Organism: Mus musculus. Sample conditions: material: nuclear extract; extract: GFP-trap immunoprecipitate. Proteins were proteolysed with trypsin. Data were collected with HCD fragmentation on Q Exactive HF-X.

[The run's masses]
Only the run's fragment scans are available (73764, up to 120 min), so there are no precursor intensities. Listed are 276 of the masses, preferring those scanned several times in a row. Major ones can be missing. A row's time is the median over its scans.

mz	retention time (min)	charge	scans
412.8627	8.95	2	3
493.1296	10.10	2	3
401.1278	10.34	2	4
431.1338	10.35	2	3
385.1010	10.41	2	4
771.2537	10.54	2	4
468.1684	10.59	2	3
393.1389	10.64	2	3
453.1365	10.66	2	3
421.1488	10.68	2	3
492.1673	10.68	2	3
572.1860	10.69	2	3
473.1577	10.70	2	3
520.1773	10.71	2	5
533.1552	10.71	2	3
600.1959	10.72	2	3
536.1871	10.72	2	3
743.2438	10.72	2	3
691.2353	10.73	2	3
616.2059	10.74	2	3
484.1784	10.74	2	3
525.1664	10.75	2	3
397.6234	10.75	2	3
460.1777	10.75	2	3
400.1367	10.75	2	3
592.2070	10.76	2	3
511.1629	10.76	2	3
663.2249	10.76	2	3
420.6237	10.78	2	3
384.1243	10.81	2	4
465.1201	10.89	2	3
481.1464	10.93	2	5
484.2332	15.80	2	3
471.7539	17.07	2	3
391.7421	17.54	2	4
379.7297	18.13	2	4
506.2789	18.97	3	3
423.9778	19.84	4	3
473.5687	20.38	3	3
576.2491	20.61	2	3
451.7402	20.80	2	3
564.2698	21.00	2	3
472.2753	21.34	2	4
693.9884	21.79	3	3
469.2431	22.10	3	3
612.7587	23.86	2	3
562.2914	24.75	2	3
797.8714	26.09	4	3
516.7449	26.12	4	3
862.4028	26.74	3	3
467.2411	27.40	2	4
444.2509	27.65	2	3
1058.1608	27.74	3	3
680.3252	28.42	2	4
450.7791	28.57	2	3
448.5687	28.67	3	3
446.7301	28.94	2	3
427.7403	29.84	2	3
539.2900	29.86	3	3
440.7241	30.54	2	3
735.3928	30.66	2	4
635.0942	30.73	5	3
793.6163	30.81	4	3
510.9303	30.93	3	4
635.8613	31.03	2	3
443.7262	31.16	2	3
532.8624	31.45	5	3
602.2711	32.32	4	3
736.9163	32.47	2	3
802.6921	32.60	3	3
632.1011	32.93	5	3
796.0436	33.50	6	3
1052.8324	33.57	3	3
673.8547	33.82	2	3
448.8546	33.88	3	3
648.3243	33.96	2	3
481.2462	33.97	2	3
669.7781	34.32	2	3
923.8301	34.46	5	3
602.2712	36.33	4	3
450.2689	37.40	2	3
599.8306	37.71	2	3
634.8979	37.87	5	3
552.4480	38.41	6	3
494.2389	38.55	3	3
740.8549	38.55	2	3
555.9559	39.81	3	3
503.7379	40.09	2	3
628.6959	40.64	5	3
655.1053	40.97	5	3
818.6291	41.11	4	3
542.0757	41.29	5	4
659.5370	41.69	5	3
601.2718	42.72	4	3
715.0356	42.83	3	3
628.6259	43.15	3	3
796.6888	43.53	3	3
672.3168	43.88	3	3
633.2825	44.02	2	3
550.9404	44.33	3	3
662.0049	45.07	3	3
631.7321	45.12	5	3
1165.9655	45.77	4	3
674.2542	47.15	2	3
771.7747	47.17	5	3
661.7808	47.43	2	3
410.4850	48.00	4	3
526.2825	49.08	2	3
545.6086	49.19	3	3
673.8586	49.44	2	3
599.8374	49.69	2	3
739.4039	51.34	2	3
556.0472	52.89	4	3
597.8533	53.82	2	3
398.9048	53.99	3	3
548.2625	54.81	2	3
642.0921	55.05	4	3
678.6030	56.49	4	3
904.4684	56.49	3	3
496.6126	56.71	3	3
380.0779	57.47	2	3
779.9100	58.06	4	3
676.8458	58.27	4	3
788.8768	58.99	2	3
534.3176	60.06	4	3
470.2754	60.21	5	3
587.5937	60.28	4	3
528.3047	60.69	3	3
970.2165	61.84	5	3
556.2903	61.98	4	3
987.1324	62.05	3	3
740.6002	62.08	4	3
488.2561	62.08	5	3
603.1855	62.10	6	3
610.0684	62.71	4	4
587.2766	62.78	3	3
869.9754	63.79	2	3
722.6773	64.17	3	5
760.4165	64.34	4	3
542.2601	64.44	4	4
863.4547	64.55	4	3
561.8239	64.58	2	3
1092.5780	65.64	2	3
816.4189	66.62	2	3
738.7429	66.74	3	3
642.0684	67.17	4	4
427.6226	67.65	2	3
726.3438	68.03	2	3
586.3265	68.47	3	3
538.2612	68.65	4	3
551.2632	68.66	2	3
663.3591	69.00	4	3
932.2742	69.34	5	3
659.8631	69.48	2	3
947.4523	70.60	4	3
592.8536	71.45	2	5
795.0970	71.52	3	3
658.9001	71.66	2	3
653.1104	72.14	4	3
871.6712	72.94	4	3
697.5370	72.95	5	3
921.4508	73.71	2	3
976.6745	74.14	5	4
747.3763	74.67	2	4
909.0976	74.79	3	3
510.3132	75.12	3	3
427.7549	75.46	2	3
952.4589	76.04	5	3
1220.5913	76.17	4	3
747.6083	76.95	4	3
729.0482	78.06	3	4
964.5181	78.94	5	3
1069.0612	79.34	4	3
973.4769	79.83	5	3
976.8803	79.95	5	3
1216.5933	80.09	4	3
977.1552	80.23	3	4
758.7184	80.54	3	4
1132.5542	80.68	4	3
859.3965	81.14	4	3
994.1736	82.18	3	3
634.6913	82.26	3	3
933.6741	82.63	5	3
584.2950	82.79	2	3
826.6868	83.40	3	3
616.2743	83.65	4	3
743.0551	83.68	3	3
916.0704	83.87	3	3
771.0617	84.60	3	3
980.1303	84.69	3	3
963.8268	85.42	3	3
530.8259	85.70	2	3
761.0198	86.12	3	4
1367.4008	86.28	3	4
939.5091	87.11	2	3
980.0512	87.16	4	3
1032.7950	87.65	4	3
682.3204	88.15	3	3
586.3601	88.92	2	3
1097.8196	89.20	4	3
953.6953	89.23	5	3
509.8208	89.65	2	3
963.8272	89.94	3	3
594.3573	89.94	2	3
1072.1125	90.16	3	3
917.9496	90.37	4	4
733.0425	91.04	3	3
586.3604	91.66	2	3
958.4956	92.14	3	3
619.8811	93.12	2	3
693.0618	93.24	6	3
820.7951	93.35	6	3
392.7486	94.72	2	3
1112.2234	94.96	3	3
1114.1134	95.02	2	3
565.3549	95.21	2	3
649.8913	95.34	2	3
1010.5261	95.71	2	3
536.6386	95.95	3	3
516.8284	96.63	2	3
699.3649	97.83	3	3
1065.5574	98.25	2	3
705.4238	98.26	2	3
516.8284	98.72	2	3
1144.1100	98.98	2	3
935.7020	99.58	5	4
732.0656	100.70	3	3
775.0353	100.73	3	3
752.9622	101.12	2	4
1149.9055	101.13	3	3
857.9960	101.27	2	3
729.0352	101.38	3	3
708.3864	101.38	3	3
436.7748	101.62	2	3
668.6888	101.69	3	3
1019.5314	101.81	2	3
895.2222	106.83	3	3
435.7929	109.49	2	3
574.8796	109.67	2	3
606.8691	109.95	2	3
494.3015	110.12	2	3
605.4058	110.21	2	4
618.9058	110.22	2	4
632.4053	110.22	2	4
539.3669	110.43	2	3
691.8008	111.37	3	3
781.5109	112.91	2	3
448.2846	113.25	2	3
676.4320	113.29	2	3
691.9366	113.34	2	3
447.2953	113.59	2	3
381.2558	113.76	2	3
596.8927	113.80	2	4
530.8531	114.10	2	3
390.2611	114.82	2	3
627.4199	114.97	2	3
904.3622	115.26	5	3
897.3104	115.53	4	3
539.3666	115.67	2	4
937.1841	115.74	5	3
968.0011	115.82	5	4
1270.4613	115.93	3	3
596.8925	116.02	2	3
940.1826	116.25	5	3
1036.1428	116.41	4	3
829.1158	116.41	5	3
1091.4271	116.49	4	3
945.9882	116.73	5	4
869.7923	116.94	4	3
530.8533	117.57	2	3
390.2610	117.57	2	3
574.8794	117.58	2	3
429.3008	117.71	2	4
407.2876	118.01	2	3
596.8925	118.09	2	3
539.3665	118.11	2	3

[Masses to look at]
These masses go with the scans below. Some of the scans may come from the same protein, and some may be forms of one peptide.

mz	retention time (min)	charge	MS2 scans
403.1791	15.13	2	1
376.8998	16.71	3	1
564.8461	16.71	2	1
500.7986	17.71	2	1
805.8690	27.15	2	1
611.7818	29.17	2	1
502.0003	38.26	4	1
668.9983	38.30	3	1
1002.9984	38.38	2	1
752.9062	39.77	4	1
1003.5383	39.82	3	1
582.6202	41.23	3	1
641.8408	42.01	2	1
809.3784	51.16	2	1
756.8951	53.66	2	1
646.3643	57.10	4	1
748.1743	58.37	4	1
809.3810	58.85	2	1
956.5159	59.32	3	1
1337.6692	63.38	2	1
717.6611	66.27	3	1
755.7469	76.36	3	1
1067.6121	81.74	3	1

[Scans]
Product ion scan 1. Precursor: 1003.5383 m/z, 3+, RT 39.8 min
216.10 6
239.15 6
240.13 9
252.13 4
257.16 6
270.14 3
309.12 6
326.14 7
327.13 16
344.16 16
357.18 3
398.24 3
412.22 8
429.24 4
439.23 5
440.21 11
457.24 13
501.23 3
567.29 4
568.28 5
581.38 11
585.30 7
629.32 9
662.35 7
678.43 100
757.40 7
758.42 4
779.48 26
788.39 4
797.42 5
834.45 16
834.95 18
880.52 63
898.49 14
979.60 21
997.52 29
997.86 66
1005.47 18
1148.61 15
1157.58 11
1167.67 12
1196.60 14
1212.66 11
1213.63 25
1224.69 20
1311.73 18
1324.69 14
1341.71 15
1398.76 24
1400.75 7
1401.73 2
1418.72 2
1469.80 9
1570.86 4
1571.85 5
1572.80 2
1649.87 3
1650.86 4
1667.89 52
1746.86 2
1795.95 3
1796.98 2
Assigned peaks: 216.10 [b2]; 252.13 [PTA-H2O internal]; 257.16 [y2-NH3]; 270.14 [PTA internal]; 326.14 [b3-H2O]; 327.13 [b3-NH3]; 344.16 [b3]; 357.18 [PTAS internal]; 398.24 [KPTA internal]; 429.24 [a4]; 439.23 [b4-H2O]; 440.21 [b4-NH3]; 457.24 [b4]; 501.23 [PTASSG internal]; 567.29 [b5-H2O]; 568.28 [b5-NH3]; 581.38 [y5]; 585.30 [b5]; 662.35 [b12-H2O++]; 678.43 [y6]; 779.48 [y7]; 834.45 [y17++]; 834.95 [y17++ isotope]; 880.52 [y8]; 898.49 [y18++]; 979.60 [y9]; 997.86 [prec-NH3+++]; 1148.61 [y23++]; 1157.58 [b23-NH3++]; 1167.67 [y11]; 1196.60 [b11-NH3]; 1212.66 [y24++]; 1224.69 [y12]; 1311.73 [y13]; 1324.69 [b12-NH3]; 1341.71 [b12]; 1398.76 [y14]; 1469.80 [y15]; 1570.86 [y16]; 1571.85 [y16 isotope]; 1650.86 [y17-NH3]; 1667.89 [y17]
Rank 1: QSQIQKEATAQKPTASSGSTVTTPPPLVR, 99%

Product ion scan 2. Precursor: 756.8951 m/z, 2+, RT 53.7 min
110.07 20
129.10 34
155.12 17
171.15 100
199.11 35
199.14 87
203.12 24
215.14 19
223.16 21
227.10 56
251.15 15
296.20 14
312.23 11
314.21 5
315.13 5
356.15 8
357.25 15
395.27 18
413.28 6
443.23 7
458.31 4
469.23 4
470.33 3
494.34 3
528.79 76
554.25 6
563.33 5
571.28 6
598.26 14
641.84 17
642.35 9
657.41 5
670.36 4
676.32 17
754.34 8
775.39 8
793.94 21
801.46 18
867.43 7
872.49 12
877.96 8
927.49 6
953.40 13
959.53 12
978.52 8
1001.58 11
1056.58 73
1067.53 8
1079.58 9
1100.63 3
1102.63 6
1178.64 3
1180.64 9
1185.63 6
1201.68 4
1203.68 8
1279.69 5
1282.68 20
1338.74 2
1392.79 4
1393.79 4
Assigned peaks: 203.12 [a2]; 458.31 [y4]; 528.79 [y11++]; 641.84 [y13++]; 657.41 [y6]; 801.46 [y8]; 872.49 [y9]; 959.53 [y10]; 1056.58 [y11]; 1185.63 [y12]; 1282.68 [y13]
Rank 1: VMPEPSAGSAQGLLR, 99%
Looks chimeric with: VVLTVSSGGQHTVLLVKDQAQS (3+), giving 199.14 [b2]; 312.23 [b3]; 413.28 [b4]; 676.32 [y6]; 775.39 [y7]; 1100.63 [y10]; 1201.68 [y11]; 1338.74 [y12]

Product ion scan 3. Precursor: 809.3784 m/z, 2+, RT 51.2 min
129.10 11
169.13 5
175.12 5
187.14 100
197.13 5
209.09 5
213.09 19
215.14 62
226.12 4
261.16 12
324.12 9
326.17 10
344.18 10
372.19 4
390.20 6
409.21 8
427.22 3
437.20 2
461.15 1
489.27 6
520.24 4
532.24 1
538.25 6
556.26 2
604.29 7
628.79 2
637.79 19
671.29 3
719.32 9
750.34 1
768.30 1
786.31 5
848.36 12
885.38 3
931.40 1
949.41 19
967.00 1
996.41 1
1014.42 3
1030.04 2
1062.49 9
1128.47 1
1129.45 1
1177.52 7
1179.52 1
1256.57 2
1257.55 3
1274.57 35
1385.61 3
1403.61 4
Assigned peaks: 129.10 [y1-H2O]; 187.14 [a2]; 197.13 [b2-H2O]; 213.09 [PD internal]; 215.14 [b2]; 261.16 [y2]; 326.17 [b3-H2O]; 344.18 [b3]; 372.19 [y3-H2O]; 390.20 [y3]; 427.22 [PDLT internal]; 461.15 [TEDD internal]; 489.27 [y4]; 538.25 [b5-H2O]; 556.26 [b5]; 604.29 [y5]; 628.79 [y11-H2O++]; 637.79 [y11++]; 671.29 [PDLTED internal]; 719.32 [y6]; 750.34 [y13-NH3++]; 848.36 [y7]; 931.40 [y8-H2O]; 949.41 [y8]; 1062.49 [y9]; 1177.52 [y10]; 1256.57 [y11-H2O]; 1257.55 [y11-NH3]; 1274.57 [y11]; 1385.61 [y12-H2O]; 1403.61 [y12]
Rank 1: TLEPDLTEDDVENK, 99%

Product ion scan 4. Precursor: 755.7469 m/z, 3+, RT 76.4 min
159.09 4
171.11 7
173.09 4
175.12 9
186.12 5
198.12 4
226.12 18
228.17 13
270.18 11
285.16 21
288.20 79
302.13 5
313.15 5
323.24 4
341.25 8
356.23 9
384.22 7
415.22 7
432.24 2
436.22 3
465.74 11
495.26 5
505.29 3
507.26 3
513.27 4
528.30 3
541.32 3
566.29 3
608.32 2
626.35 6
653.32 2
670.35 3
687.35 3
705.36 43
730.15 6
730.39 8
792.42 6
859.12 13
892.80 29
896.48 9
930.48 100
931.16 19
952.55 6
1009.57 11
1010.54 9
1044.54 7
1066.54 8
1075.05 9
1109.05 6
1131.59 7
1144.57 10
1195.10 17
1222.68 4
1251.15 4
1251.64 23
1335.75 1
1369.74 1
Assigned peaks: 171.11 [b2]; 285.16 [b3]; 313.15 [PNT internal]; 356.23 [a4]; 384.22 [b4]; 436.22 [y4]; 465.74 [y9++]; 495.26 [PQPTA internal]; 507.26 [y5]; 513.27 [PNTSL internal]; 566.29 [PQPTAA internal]; 626.35 [PNTSLL internal]; 687.35 [y7-H2O]; 705.36 [y7]; 896.48 [b9]; 930.48 [y9]; 1009.57 [b10]; 1222.68 [b12]; 1335.75 [b13]; 1369.74 [y13]
Rank 1: VANVPNTSLLVNIPQPTAASMK, 90%

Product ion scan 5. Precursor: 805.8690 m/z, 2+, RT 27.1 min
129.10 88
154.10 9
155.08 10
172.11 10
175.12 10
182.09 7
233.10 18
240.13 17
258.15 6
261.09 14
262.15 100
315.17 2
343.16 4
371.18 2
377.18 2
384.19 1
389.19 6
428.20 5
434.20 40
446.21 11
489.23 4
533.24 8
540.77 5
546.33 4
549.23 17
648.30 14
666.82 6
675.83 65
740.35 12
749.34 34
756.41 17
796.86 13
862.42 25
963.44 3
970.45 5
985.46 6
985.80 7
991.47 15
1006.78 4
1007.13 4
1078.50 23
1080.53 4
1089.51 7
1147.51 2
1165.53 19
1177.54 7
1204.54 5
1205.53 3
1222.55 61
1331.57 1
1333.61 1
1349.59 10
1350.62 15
Assigned peaks: 175.12 [y1]; 233.10 [a2]; 240.13 [EK-H2O internal]; 258.15 [EK internal]; 261.09 [b2]; 262.15 [y2]; 315.17 [EKG internal]; 371.18 [b3-H2O]; 377.18 [y3]; 389.19 [b3]; 428.20 [b4-H2O]; 434.20 [y4]; 446.21 [b4]; 533.24 [b5]; 549.23 [y5]; 648.30 [y6]; 666.82 [y13-H2O++]; 675.83 [y13++]; 740.35 [y14++]; 749.34 [y7]; 796.86 [prec-H2O++]; 862.42 [y8]; 963.44 [b9]; 991.47 [y9]; 1078.50 [y10]; 1147.51 [y11-H2O]; 1165.53 [y11]; 1177.54 [b11]; 1204.54 [y12-H2O]; 1205.53 [y12-NH3]; 1222.55 [y12]; 1331.57 [b13-H2O]; 1349.59 [b13]
Rank 1: MEKGSSELTVDGDSR, 99%

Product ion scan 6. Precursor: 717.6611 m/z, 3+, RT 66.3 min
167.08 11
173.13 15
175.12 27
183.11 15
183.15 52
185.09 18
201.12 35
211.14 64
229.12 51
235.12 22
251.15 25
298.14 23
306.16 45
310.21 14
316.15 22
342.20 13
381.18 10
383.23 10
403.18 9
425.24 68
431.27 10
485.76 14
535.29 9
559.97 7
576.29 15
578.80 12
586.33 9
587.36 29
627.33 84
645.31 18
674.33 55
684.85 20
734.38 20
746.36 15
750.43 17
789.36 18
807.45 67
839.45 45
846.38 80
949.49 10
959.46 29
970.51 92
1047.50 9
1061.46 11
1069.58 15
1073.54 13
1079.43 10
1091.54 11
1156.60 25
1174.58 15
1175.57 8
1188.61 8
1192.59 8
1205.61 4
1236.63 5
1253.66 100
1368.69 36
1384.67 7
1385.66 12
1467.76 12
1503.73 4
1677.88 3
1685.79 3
Assigned peaks: 175.12 [y1]; 185.09 [b2-H2O]; 306.16 [y2]; 403.18 [b4]; 674.33 [y6]; 789.36 [y7]; 846.38 [y8]; 959.46 [y9]; 1079.43 [b12]
Rank 1: TTEAMGTGSGEGLLGDGPVDMR, 90%
Looks chimeric with: IDSIPHLNNSTPLVDPSVYGYGVQKR (4+), giving 229.12 [b2]; 316.15 [b3]; 431.27 [y3]; 587.36 [y5]; 750.43 [y6]; 807.45 [y7]; 970.51 [y8]; 1069.58 [y9]; 1091.54 [b10]; 1192.59 [b11]; 1253.66 [y11]; 1368.69 [y12]; 1467.76 [y13]

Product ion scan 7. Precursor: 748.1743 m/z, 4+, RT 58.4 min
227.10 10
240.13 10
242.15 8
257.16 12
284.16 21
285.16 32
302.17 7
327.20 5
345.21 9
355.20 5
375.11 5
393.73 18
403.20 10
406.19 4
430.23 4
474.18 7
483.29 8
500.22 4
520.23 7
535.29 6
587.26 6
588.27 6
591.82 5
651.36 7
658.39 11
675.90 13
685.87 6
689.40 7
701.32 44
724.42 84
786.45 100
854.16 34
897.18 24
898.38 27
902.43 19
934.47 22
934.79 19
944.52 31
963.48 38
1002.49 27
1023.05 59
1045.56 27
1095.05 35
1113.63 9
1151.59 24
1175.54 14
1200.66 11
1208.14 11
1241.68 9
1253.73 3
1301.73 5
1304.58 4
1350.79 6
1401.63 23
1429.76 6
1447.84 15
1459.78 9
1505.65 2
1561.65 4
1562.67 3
Assigned peaks: 284.16 [b3-H2O]; 302.17 [b3]; 355.20 [IPGS internal]; 430.23 [b4]; 483.29 [y14+++]; 675.90 [y13++]; 724.42 [y14++]; 854.16 [y25+++]; 944.52 [y9]; 1253.73 [y12]; 1350.79 [y13]; 1429.76 [b14]; 1447.84 [y14]
Rank 1: TSLQTSSTRIPGSIIPPPLVR[Methyl]GGQQVSAK, 35%

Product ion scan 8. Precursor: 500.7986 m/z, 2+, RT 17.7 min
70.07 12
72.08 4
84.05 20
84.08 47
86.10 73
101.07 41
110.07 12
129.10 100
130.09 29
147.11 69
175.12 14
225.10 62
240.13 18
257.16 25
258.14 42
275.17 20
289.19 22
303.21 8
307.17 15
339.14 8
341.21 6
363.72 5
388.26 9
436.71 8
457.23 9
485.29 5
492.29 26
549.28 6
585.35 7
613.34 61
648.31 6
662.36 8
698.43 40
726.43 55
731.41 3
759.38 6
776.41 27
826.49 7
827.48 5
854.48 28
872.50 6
Assigned peaks: 84.05 [Q-NH3 immonium]; 84.08 [K-NH3 immonium]; 86.10 [L/I immonium]; 101.07 [Q immonium]; 129.10 [y1-H2O]; 130.09 [y1-NH3]; 147.11 [y1]; 257.16 [y2-H2O]; 258.14 [y2-NH3]; 275.17 [y2]; 307.17 [b5++]; 363.72 [b6++]; 388.26 [y3]; 485.29 [b4]; 492.29 [prec-NH3++]; 585.35 [a5]; 613.34 [b5]; 698.43 [a6]; 726.43 [b6]; 731.41 [y6]; 826.49 [a7]; 854.48 [b7]
Rank 1: LRQSQIQK, 50%; alternatively LRQSQLQK, 50%

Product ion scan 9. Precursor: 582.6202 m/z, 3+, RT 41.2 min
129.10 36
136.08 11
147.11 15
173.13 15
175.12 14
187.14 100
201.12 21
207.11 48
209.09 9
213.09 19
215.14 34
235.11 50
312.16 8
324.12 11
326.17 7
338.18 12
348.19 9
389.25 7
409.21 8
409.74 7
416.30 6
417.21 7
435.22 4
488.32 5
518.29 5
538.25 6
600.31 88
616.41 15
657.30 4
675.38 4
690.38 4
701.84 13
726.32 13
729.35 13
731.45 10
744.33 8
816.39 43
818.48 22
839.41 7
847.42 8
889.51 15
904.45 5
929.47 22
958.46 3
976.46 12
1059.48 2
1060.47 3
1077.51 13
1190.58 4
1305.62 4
Relative to scan 3, this peptide measures about 128.10 Da heavier. Recurring here: that scan's b2. Shifted by that mass: that scan's y2 to 389.25 (y3 here), y3 to 518.29 (y4 here), y6 to 847.42 (y7 here), y7 to 976.46 (y8 here), y8 to 1077.51 (y9 here).
Assigned peaks: 129.10 [y1-H2O]; 147.11 [y1]; 187.14 [a2]; 215.14 [b2]; 326.17 [b3-H2O]; 389.25 [y3]; 518.29 [y4]; 538.25 [b5-H2O]; 701.84 [y12++]; 847.42 [y7]; 958.46 [y8-H2O]; 976.46 [y8]; 1059.48 [y9-H2O]; 1060.47 [y9-NH3]; 1077.51 [y9]; 1190.58 [y10]; 1305.62 [y11]
Rank 1: TLEPDLTEDDVENKK, 99%

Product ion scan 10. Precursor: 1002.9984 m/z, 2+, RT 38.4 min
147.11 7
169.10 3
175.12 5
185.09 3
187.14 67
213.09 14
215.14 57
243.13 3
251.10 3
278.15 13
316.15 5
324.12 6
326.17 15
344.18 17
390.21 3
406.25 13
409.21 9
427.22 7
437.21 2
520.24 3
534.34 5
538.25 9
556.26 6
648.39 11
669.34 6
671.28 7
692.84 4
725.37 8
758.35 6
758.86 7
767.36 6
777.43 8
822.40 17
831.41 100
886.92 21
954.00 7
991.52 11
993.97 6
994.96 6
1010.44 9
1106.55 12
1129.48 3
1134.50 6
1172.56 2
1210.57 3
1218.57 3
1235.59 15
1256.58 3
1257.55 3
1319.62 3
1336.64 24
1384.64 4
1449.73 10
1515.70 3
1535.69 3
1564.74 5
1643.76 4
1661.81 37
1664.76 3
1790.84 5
Compared with scan 9, this peptide measures about 259.14 Da heavier. Recurring here: that scan's b2 and y1. Shifted by that mass: scan 9's y3 to 648.39 (y5 here), y4 to 777.43 (y6 here), y7 to 1106.55 (y9 here), y8 to 1235.59 (y10 here), y9 to 1336.64 (y11 here).
Assigned peaks: 147.11 [y1]; 185.09 [PD-CO internal]; 187.14 [a2]; 213.09 [PD internal]; 215.14 [b2]; 243.13 [LE internal]; 278.15 [y2]; 326.17 [b3-H2O]; 344.18 [b3]; 406.25 [y3]; 427.22 [PDLT internal]; 534.34 [y4]; 538.25 [b5-H2O]; 556.26 [b5]; 648.39 [y5]; 669.34 [b6]; 725.37 [y12++]; 777.43 [y6]; 822.40 [y14-H2O++]; 831.41 [y14++]; 886.92 [y15-H2O++]; 991.52 [y8]; 1106.55 [y9]; 1129.48 [b10]; 1218.57 [y10-NH3]; 1235.59 [y10]; 1319.62 [y11-NH3]; 1336.64 [y11]; 1449.73 [y12]; 1564.74 [y13]; 1661.81 [y14]; 1790.84 [y15]
Rank 1: TLEPDLTEDDVENKKMK, 99%

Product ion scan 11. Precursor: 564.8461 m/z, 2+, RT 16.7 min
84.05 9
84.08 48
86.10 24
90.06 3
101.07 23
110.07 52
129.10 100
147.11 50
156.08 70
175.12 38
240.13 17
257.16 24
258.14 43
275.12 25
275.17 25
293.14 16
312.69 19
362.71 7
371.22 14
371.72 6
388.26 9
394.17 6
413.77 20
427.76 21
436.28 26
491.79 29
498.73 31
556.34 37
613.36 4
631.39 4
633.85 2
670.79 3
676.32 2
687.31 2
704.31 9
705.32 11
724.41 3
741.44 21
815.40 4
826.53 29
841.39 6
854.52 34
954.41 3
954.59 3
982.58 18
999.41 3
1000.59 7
Assigned peaks: 84.05 [Q-NH3 immonium]; 84.08 [K-NH3 immonium]; 86.10 [L/I immonium]; 101.07 [Q immonium]; 129.10 [y1-H2O]; 147.11 [y1]; 257.16 [y2-H2O]; 258.14 [y2-NH3]; 275.17 [y2]; 362.71 [b6-NH3++]; 371.22 [b6++]; 388.26 [y3]; 427.76 [b7++]; 491.79 [b8++]; 556.34 [prec-NH3++]; 724.41 [b6-NH3]; 741.44 [b6]; 826.53 [a7]; 854.52 [b7]; 954.59 [a8]; 982.58 [b8]; 1000.59 [y8]
Rank 1: KLRQSQIQK, 50%; alternatively KLRQSQLQK, 50%

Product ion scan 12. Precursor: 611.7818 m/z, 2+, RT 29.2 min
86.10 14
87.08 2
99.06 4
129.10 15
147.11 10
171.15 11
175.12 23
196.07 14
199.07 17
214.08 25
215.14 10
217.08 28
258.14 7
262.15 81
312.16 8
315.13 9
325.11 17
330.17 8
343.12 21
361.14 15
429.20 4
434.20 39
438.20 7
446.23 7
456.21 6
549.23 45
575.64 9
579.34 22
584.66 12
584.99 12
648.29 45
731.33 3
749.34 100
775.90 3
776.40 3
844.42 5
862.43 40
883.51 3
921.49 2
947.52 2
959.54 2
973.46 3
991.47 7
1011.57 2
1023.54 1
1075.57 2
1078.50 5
Compared with scan 5, this peptide measures about 388.17 Da lighter. Recurring here: scan 5's y2, y4, y5, y6, y7, y8, y9 and y10.
Assigned peaks: 86.10 [L/I immonium]; 175.12 [y1]; 199.07 [SE-H2O internal]; 214.08 [b3-H2O]; 215.14 [LT internal]; 217.08 [SE internal]; 262.15 [y2]; 312.16 [SEL-H2O internal]; 330.17 [SEL internal]; 343.12 [b4-H2O]; 361.14 [b4]; 434.20 [y4]; 456.21 [b5-H2O]; 549.23 [y5]; 648.29 [y6]; 731.33 [y7-H2O]; 749.34 [y7]; 844.42 [y8-H2O]; 862.43 [y8]; 973.46 [y9-H2O]; 991.47 [y9]; 1078.50 [y10]
Rank 1: GSSELTVDGDSR, 99%

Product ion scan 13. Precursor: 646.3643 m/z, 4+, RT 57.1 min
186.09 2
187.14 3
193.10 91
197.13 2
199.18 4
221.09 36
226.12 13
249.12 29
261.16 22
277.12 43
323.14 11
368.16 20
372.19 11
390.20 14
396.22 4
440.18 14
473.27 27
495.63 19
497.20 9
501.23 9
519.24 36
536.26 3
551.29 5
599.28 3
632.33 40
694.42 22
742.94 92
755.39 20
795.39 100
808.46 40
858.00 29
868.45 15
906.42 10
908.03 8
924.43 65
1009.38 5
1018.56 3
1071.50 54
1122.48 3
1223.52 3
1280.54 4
Assigned peaks: 396.22 [b4]; 495.63 [y13+++]; 599.28 [PQASSQ internal]; 694.42 [y12++]; 742.94 [y13++]; 808.46 [y14++]; 858.00 [y15++]; 868.45 [b9]
Rank 1: LGPQASSQVVMPPLVR[Methyl]GAQIHNIR, 30%

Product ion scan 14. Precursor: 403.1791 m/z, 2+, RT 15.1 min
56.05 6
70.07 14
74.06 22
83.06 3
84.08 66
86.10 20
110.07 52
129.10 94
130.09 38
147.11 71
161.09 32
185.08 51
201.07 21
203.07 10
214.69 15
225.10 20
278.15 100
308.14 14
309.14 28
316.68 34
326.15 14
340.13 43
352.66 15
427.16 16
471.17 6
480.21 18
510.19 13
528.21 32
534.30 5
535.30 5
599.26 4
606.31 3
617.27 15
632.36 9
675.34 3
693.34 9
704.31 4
Assigned peaks: 74.06 [a1]; 84.08 [K-NH3 immonium]; 110.07 [H immonium]; 129.10 [y1-H2O]; 130.09 [y1-NH3]; 147.11 [y1]; 161.09 [a2]; 203.07 [SD internal]; 225.10 [SH internal]; 278.15 [y2]; 308.14 [b3-H2O]; 309.14 [y5++]; 326.15 [b3]; 340.13 [HSD internal]; 352.66 [y6++]; 427.16 [SHSD internal]; 471.17 [HSDM internal]; 480.21 [y4]; 510.19 [b5-H2O]; 528.21 [b5]; 599.26 [y5-H2O]; 617.27 [y5]; 704.31 [y6]
Rank 1: TSHSDMK, 99%

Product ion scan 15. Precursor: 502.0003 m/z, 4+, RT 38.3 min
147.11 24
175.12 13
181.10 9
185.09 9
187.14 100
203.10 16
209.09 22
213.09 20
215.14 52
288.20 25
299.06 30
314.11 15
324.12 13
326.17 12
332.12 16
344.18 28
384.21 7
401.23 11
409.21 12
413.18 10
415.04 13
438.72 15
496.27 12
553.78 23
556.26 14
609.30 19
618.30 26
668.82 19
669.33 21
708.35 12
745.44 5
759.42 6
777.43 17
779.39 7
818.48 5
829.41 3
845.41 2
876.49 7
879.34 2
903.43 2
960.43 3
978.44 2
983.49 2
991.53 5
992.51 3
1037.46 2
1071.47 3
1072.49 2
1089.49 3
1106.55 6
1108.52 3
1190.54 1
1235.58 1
The same neutral mass as scan 10, at another charge and at about the same time. Shared peaks include that scan's b2, b3, b5, y1, y6, y8, y9 and y10.
Assigned peaks: 147.11 [y1]; 185.09 [PD-CO internal]; 187.14 [a2]; 213.09 [PD internal]; 215.14 [b2]; 326.17 [b3-H2O]; 344.18 [b3]; 496.27 [y8++]; 553.78 [y9++]; 556.26 [b5]; 609.30 [y10-H2O++]; 618.30 [y10++]; 668.82 [y11++]; 669.33 [y11++ isotope]; 759.42 [y6-H2O]; 777.43 [y6]; 876.49 [y7]; 991.53 [y8]; 1106.55 [y9]; 1235.58 [y10]
Rank 1: TLEPDLTEDDVENKKMK, 99%

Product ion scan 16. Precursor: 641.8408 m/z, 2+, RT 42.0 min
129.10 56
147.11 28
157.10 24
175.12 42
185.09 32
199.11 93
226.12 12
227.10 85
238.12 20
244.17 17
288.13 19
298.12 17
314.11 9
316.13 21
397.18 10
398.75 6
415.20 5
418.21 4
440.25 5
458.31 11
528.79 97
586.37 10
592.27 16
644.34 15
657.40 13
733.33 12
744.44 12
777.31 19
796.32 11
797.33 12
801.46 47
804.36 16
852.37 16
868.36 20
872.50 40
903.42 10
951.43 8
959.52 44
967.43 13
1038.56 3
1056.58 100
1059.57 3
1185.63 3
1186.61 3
Relative to scan 2, the neutral mass is about 230.11 Da lighter. Recurring here: that scan's y4, y6, y8, y9, y10, y11, y11++ and y12.
Assigned peaks: 157.10 [PS-CO internal]; 175.12 [y1]; 185.09 [PS internal]; 199.11 [a2]; 227.10 [b2]; 458.31 [y4]; 528.79 [y11++]; 586.37 [y5]; 657.40 [y6]; 744.44 [y7]; 801.46 [y8]; 872.50 [y9]; 959.52 [y10]; 1038.56 [y11-H2O]; 1056.58 [y11]; 1185.63 [y12]
Rank 1: PEPSAGSAQGLLR, 99%

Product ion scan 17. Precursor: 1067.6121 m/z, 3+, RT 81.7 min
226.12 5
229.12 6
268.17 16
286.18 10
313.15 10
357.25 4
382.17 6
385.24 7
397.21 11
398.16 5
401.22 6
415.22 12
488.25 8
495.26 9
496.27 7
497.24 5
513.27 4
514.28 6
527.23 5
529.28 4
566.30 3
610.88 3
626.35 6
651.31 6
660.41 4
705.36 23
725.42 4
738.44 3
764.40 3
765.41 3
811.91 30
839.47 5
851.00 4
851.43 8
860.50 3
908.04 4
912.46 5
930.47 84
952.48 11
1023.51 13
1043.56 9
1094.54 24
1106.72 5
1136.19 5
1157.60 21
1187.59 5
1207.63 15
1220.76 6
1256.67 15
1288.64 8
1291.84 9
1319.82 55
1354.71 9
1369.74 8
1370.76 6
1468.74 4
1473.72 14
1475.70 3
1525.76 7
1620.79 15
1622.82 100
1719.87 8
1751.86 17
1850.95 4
Assigned peaks: 313.15 [PNT internal]; 495.26 [PQPTA internal]; 513.27 [PNTSL internal]; 566.30 [PQPTAA internal]; 610.88 [b11++]; 626.35 [PNTSLL internal]; 660.41 [b12++]; 705.36 [y7]; 851.00 [b16-H2O++]; 908.04 [b17-NH3++]; 912.46 [y9-H2O]; 930.47 [y9]; 1043.56 [y10]; 1136.19 [b21++]; 1157.60 [y11]; 1220.76 [b11]; 1256.67 [y12]; 1319.82 [b12]; 1369.74 [y13]
Rank 1: IIQQGLIR[Methyl]VANVPNTSLLVNIPQPTAASMK, 35%

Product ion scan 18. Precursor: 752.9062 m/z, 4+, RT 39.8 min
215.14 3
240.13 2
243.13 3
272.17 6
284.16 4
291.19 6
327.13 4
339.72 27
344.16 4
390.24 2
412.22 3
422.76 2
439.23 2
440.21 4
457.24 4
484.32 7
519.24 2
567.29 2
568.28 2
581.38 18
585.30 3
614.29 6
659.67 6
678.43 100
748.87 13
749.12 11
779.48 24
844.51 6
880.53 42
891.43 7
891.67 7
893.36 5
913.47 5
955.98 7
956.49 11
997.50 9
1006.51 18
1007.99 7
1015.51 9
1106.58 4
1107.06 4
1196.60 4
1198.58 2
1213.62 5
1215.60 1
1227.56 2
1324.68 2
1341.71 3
The same neutral mass as scan 1, at another charge and at about the same time. Shared peaks include that scan's b3, b4, b5, b12, y5, y6, y7 and y8.
Assigned peaks: 291.19 [y5++]; 327.13 [b3-NH3]; 339.72 [y6++]; 344.16 [b3]; 390.24 [y7++]; 439.23 [b4-H2O]; 440.21 [b4-NH3]; 457.24 [b4]; 484.32 [y4]; 567.29 [b5-H2O]; 568.28 [b5-NH3]; 581.38 [y5]; 585.30 [b5]; 678.43 [y6]; 779.48 [y7]; 880.53 [y8]; 913.47 [b8]; 955.98 [b19-H2O++]; 956.49 [b19-H2O++ isotope]; 997.50 [b9-NH3]; 1006.51 [b20-H2O++]; 1015.51 [b20++]; 1107.06 [b22-NH3++]; 1196.60 [b11-NH3]; 1213.62 [b11]; 1324.68 [b12-NH3]; 1341.71 [b12]
Rank 1: QSQIQKEATAQKPTASSGSTVTTPPPLVR, 90%

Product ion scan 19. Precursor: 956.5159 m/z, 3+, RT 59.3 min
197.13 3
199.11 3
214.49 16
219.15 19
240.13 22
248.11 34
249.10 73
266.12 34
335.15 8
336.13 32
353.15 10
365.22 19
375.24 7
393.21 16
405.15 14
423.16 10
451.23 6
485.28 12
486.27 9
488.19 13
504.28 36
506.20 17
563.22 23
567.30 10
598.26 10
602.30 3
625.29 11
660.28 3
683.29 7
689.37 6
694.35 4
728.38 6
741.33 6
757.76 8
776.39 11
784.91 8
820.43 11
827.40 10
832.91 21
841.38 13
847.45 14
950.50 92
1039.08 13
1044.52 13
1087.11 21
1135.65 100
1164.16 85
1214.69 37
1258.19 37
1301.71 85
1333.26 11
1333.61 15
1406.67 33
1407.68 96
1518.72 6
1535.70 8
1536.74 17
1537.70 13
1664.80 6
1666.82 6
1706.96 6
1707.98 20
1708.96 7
Assigned peaks: 197.13 [VP internal]; 248.11 [b2-H2O]; 249.10 [b2-NH3]; 266.12 [b2]; 335.15 [b3-H2O]; 336.13 [b3-NH3]; 353.15 [b3]; 423.16 [b4-NH3]; 598.26 [b6]; 784.91 [y14++]; 820.43 [y15++]; 950.50 [prec-H2O+++]; 1044.52 [y9]; 1087.11 [y20++]; 1135.65 [y21++]; 1164.16 [y22++]; 1214.69 [y23++]; 1258.19 [y24++]; 1301.71 [y25++]; 1706.96 [b17-H2O]
Rank 1: QHSSTGPPPLLLAPR[Methyl]ASVPSMQIQGQR, 35%

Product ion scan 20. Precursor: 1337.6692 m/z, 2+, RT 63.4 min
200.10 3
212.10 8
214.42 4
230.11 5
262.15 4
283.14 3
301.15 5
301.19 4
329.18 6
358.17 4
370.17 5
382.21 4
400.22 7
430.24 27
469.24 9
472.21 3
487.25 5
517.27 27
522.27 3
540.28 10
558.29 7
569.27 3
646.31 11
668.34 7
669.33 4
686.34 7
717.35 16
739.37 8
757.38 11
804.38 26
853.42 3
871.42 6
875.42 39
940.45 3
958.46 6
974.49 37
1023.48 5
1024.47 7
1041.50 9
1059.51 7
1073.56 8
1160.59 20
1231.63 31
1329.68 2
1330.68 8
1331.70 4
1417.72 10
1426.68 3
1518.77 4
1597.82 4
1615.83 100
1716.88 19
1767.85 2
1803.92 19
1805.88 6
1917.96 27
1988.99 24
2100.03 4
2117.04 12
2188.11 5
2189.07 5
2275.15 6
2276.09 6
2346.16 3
Assigned peaks: 200.10 [AQ internal]; 212.10 [b3-H2O]; 230.11 [b3]; 262.15 [y2]; 301.19 [a4]; 329.18 [b4]; 358.17 [ASAQ internal]; 382.21 [b5-H2O]; 400.22 [b5]; 430.24 [y4]; 469.24 [b6-H2O]; 487.25 [b6]; 517.27 [y5]; 540.28 [b7-H2O]; 558.29 [b7]; 646.31 [y6]; 668.34 [b8-H2O]; 686.34 [b8]; 717.35 [y7]; 739.37 [b9-H2O]; 757.38 [b9]; 804.38 [y8]; 853.42 [b10-H2O]; 871.42 [b10]; 875.42 [y9]; 940.45 [b11-H2O]; 958.46 [b11]; 974.49 [y10]; 1041.50 [b12-H2O]; 1059.51 [b12]; 1073.56 [y11]; 1160.59 [y12]; 1231.63 [y13]; 1417.72 [y15]; 1426.68 [b16-NH3]; 1518.77 [y16]; 1597.82 [y17-H2O]; 1615.83 [y17]; 1716.88 [y18]; 1803.92 [y19]; 1917.96 [y20]; 1988.99 [y21]; 2100.03 [y22-NH3]; 2117.04 [y22]; 2346.16 [y25]
Rank 1: GTAVASAQANSTPTSVASVVASAESPASR, 99%

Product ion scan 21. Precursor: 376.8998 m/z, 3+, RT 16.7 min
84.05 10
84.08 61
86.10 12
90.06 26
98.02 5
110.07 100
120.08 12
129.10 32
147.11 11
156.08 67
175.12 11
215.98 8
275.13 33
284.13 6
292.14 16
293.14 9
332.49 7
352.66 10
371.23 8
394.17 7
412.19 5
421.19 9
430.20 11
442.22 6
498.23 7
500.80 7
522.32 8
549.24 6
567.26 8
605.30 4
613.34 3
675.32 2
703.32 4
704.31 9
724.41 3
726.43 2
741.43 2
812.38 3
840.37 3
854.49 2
Assigned peaks: 84.05 [Q-NH3 immonium]; 84.08 [K-NH3 immonium]; 86.10 [L/I immonium]; 129.10 [y1-H2O]; 147.11 [y1]; 371.23 [b6++]; 500.80 [y8++]; 724.41 [b6-NH3]; 741.43 [b6]
Rank 1: KLRQSQIQK, 45%; alternatively KLRQSQLQK, 45%

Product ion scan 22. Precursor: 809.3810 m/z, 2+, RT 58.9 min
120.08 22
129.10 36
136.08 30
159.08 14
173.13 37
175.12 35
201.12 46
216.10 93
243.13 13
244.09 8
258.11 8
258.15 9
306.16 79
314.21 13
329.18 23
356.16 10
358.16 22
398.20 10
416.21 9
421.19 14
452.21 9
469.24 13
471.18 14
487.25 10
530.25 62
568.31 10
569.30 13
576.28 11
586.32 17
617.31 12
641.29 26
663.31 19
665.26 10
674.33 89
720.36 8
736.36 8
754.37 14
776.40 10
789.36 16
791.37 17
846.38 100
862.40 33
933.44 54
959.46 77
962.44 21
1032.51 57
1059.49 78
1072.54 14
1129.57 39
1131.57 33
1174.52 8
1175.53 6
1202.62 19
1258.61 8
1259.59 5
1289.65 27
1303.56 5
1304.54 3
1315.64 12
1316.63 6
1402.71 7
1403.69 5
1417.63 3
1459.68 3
Compared with scan 6, this peptide measures about 533.21 Da lighter. Recurring here: that scan's y1, y2, y6, y7, y8 and y9.
Assigned peaks: 159.08 [b2]; 175.12 [y1]; 216.10 [b3]; 244.09 [GEG internal]; 306.16 [y2]; 421.19 [y3]; 471.18 [b6-H2O]; 617.31 [y5]; 641.29 [b8-H2O]; 674.33 [y6]; 754.37 [b9-H2O]; 789.36 [y7]; 846.38 [y8]; 959.46 [y9]; 1072.54 [y10]; 1129.57 [y11]; 1258.61 [y12]; 1315.64 [y13]; 1459.68 [y15]
Rank 1: GTGSGEGLLGDGPVDMR, 99%

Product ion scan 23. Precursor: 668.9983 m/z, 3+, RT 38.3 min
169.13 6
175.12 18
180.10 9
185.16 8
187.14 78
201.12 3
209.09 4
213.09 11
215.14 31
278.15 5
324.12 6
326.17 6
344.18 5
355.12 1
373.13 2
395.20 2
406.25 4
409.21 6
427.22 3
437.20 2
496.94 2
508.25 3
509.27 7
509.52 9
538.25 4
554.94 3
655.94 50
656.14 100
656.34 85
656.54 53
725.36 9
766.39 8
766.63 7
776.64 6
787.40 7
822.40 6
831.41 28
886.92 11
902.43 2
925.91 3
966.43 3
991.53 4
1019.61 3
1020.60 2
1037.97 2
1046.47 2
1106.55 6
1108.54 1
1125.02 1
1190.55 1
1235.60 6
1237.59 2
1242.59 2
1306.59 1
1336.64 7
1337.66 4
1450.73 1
The same neutral mass as scan 15, at another charge and at about the same time. Shared peaks include that scan's b2, b3, y8, y9 and y10.
Assigned peaks: 187.14 [a2]; 215.14 [b2]; 278.15 [y2]; 326.17 [b3-H2O]; 344.18 [b3]; 406.25 [y3]; 427.22 [PDLT internal]; 538.25 [b5-H2O]; 725.36 [y12++]; 822.40 [y14-H2O++]; 831.41 [y14++]; 886.92 [y15-H2O++]; 991.53 [y8]; 1106.55 [y9]; 1235.60 [y10]; 1336.64 [y11]
Rank 1: TLEPDLTEDDVENKKMK, 99%

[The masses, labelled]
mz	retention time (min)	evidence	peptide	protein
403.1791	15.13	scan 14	TSHSDMK	Gatad2a
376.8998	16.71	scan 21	KLRQSQIQK (I or L uncertain)	Gatad2a (or a close relative)
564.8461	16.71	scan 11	KLRQSQIQK (I or L uncertain)	Gatad2a (or a close relative)
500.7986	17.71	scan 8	LRQSQIQK (I or L uncertain)	Gatad2a (or a close relative)
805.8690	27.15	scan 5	MEKGSSELTVDGDSR	Gatad2a
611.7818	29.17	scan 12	GSSELTVDGDSR	Gatad2a
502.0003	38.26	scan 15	TLEPDLTEDDVENKKMK	Gatad2a
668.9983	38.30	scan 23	TLEPDLTEDDVENKKMK	Gatad2a
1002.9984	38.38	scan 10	TLEPDLTEDDVENKKMK	Gatad2a
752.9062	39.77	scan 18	QSQIQKEATAQKPTASSGSTVTTPPPLVR	Gatad2a
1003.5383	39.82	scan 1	QSQIQKEATAQKPTASSGSTVTTPPPLVR	Gatad2a
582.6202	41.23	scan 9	TLEPDLTEDDVENKK	Gatad2a
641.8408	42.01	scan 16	PEPSAGSAQGLLR	Gatad2a
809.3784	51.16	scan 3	TLEPDLTEDDVENK	Gatad2a
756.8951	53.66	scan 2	VMPEPSAGSAQGLLR	Gatad2a
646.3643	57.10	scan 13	LGPQASSQVVMPPLVR[Methyl]GAQIHNIR (only a guess)	Gatad2a, if the peptide is right
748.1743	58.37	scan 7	TSLQTSSTRIPGSIIPPPLVR[Methyl]GGQQVSAK (only a guess)	Gatad2a, if the peptide is right
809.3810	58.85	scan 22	GTGSGEGLLGDGPVDMR	Gatad2a
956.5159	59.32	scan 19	QHSSTGPPPLLLAPR[Methyl]ASVPSMQIQGQR (only a guess)	Gatad2a, if the peptide is right
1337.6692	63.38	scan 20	GTAVASAQANSTPTSVASVVASAESPASR	Gatad2a
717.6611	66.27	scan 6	TTEAMGTGSGEGLLGDGPVDMR	Gatad2a
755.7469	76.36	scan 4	VANVPNTSLLVNIPQPTAASMK	Gatad2a
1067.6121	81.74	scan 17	IIQQGLIR[Methyl]VANVPNTSLLVNIPQPTAASMK (only a guess)	Gatad2a, if the peptide is right

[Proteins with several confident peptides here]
- Scans 1, 2, 3, 4, 5, 6, 8, 9, 10, 11, 12, 14, 15, 16, 18, 20, 21, 22 and 23: 15 peptides of Transcriptional repressor p66 alpha (Gatad2a, Q8CHY6). These scans cover residues 14-89, 160-191 and 289-339 of its 629 residues. 2 of the peptides could also come from a close relative. Scans 7, 13, 17 and 19 may belong here too.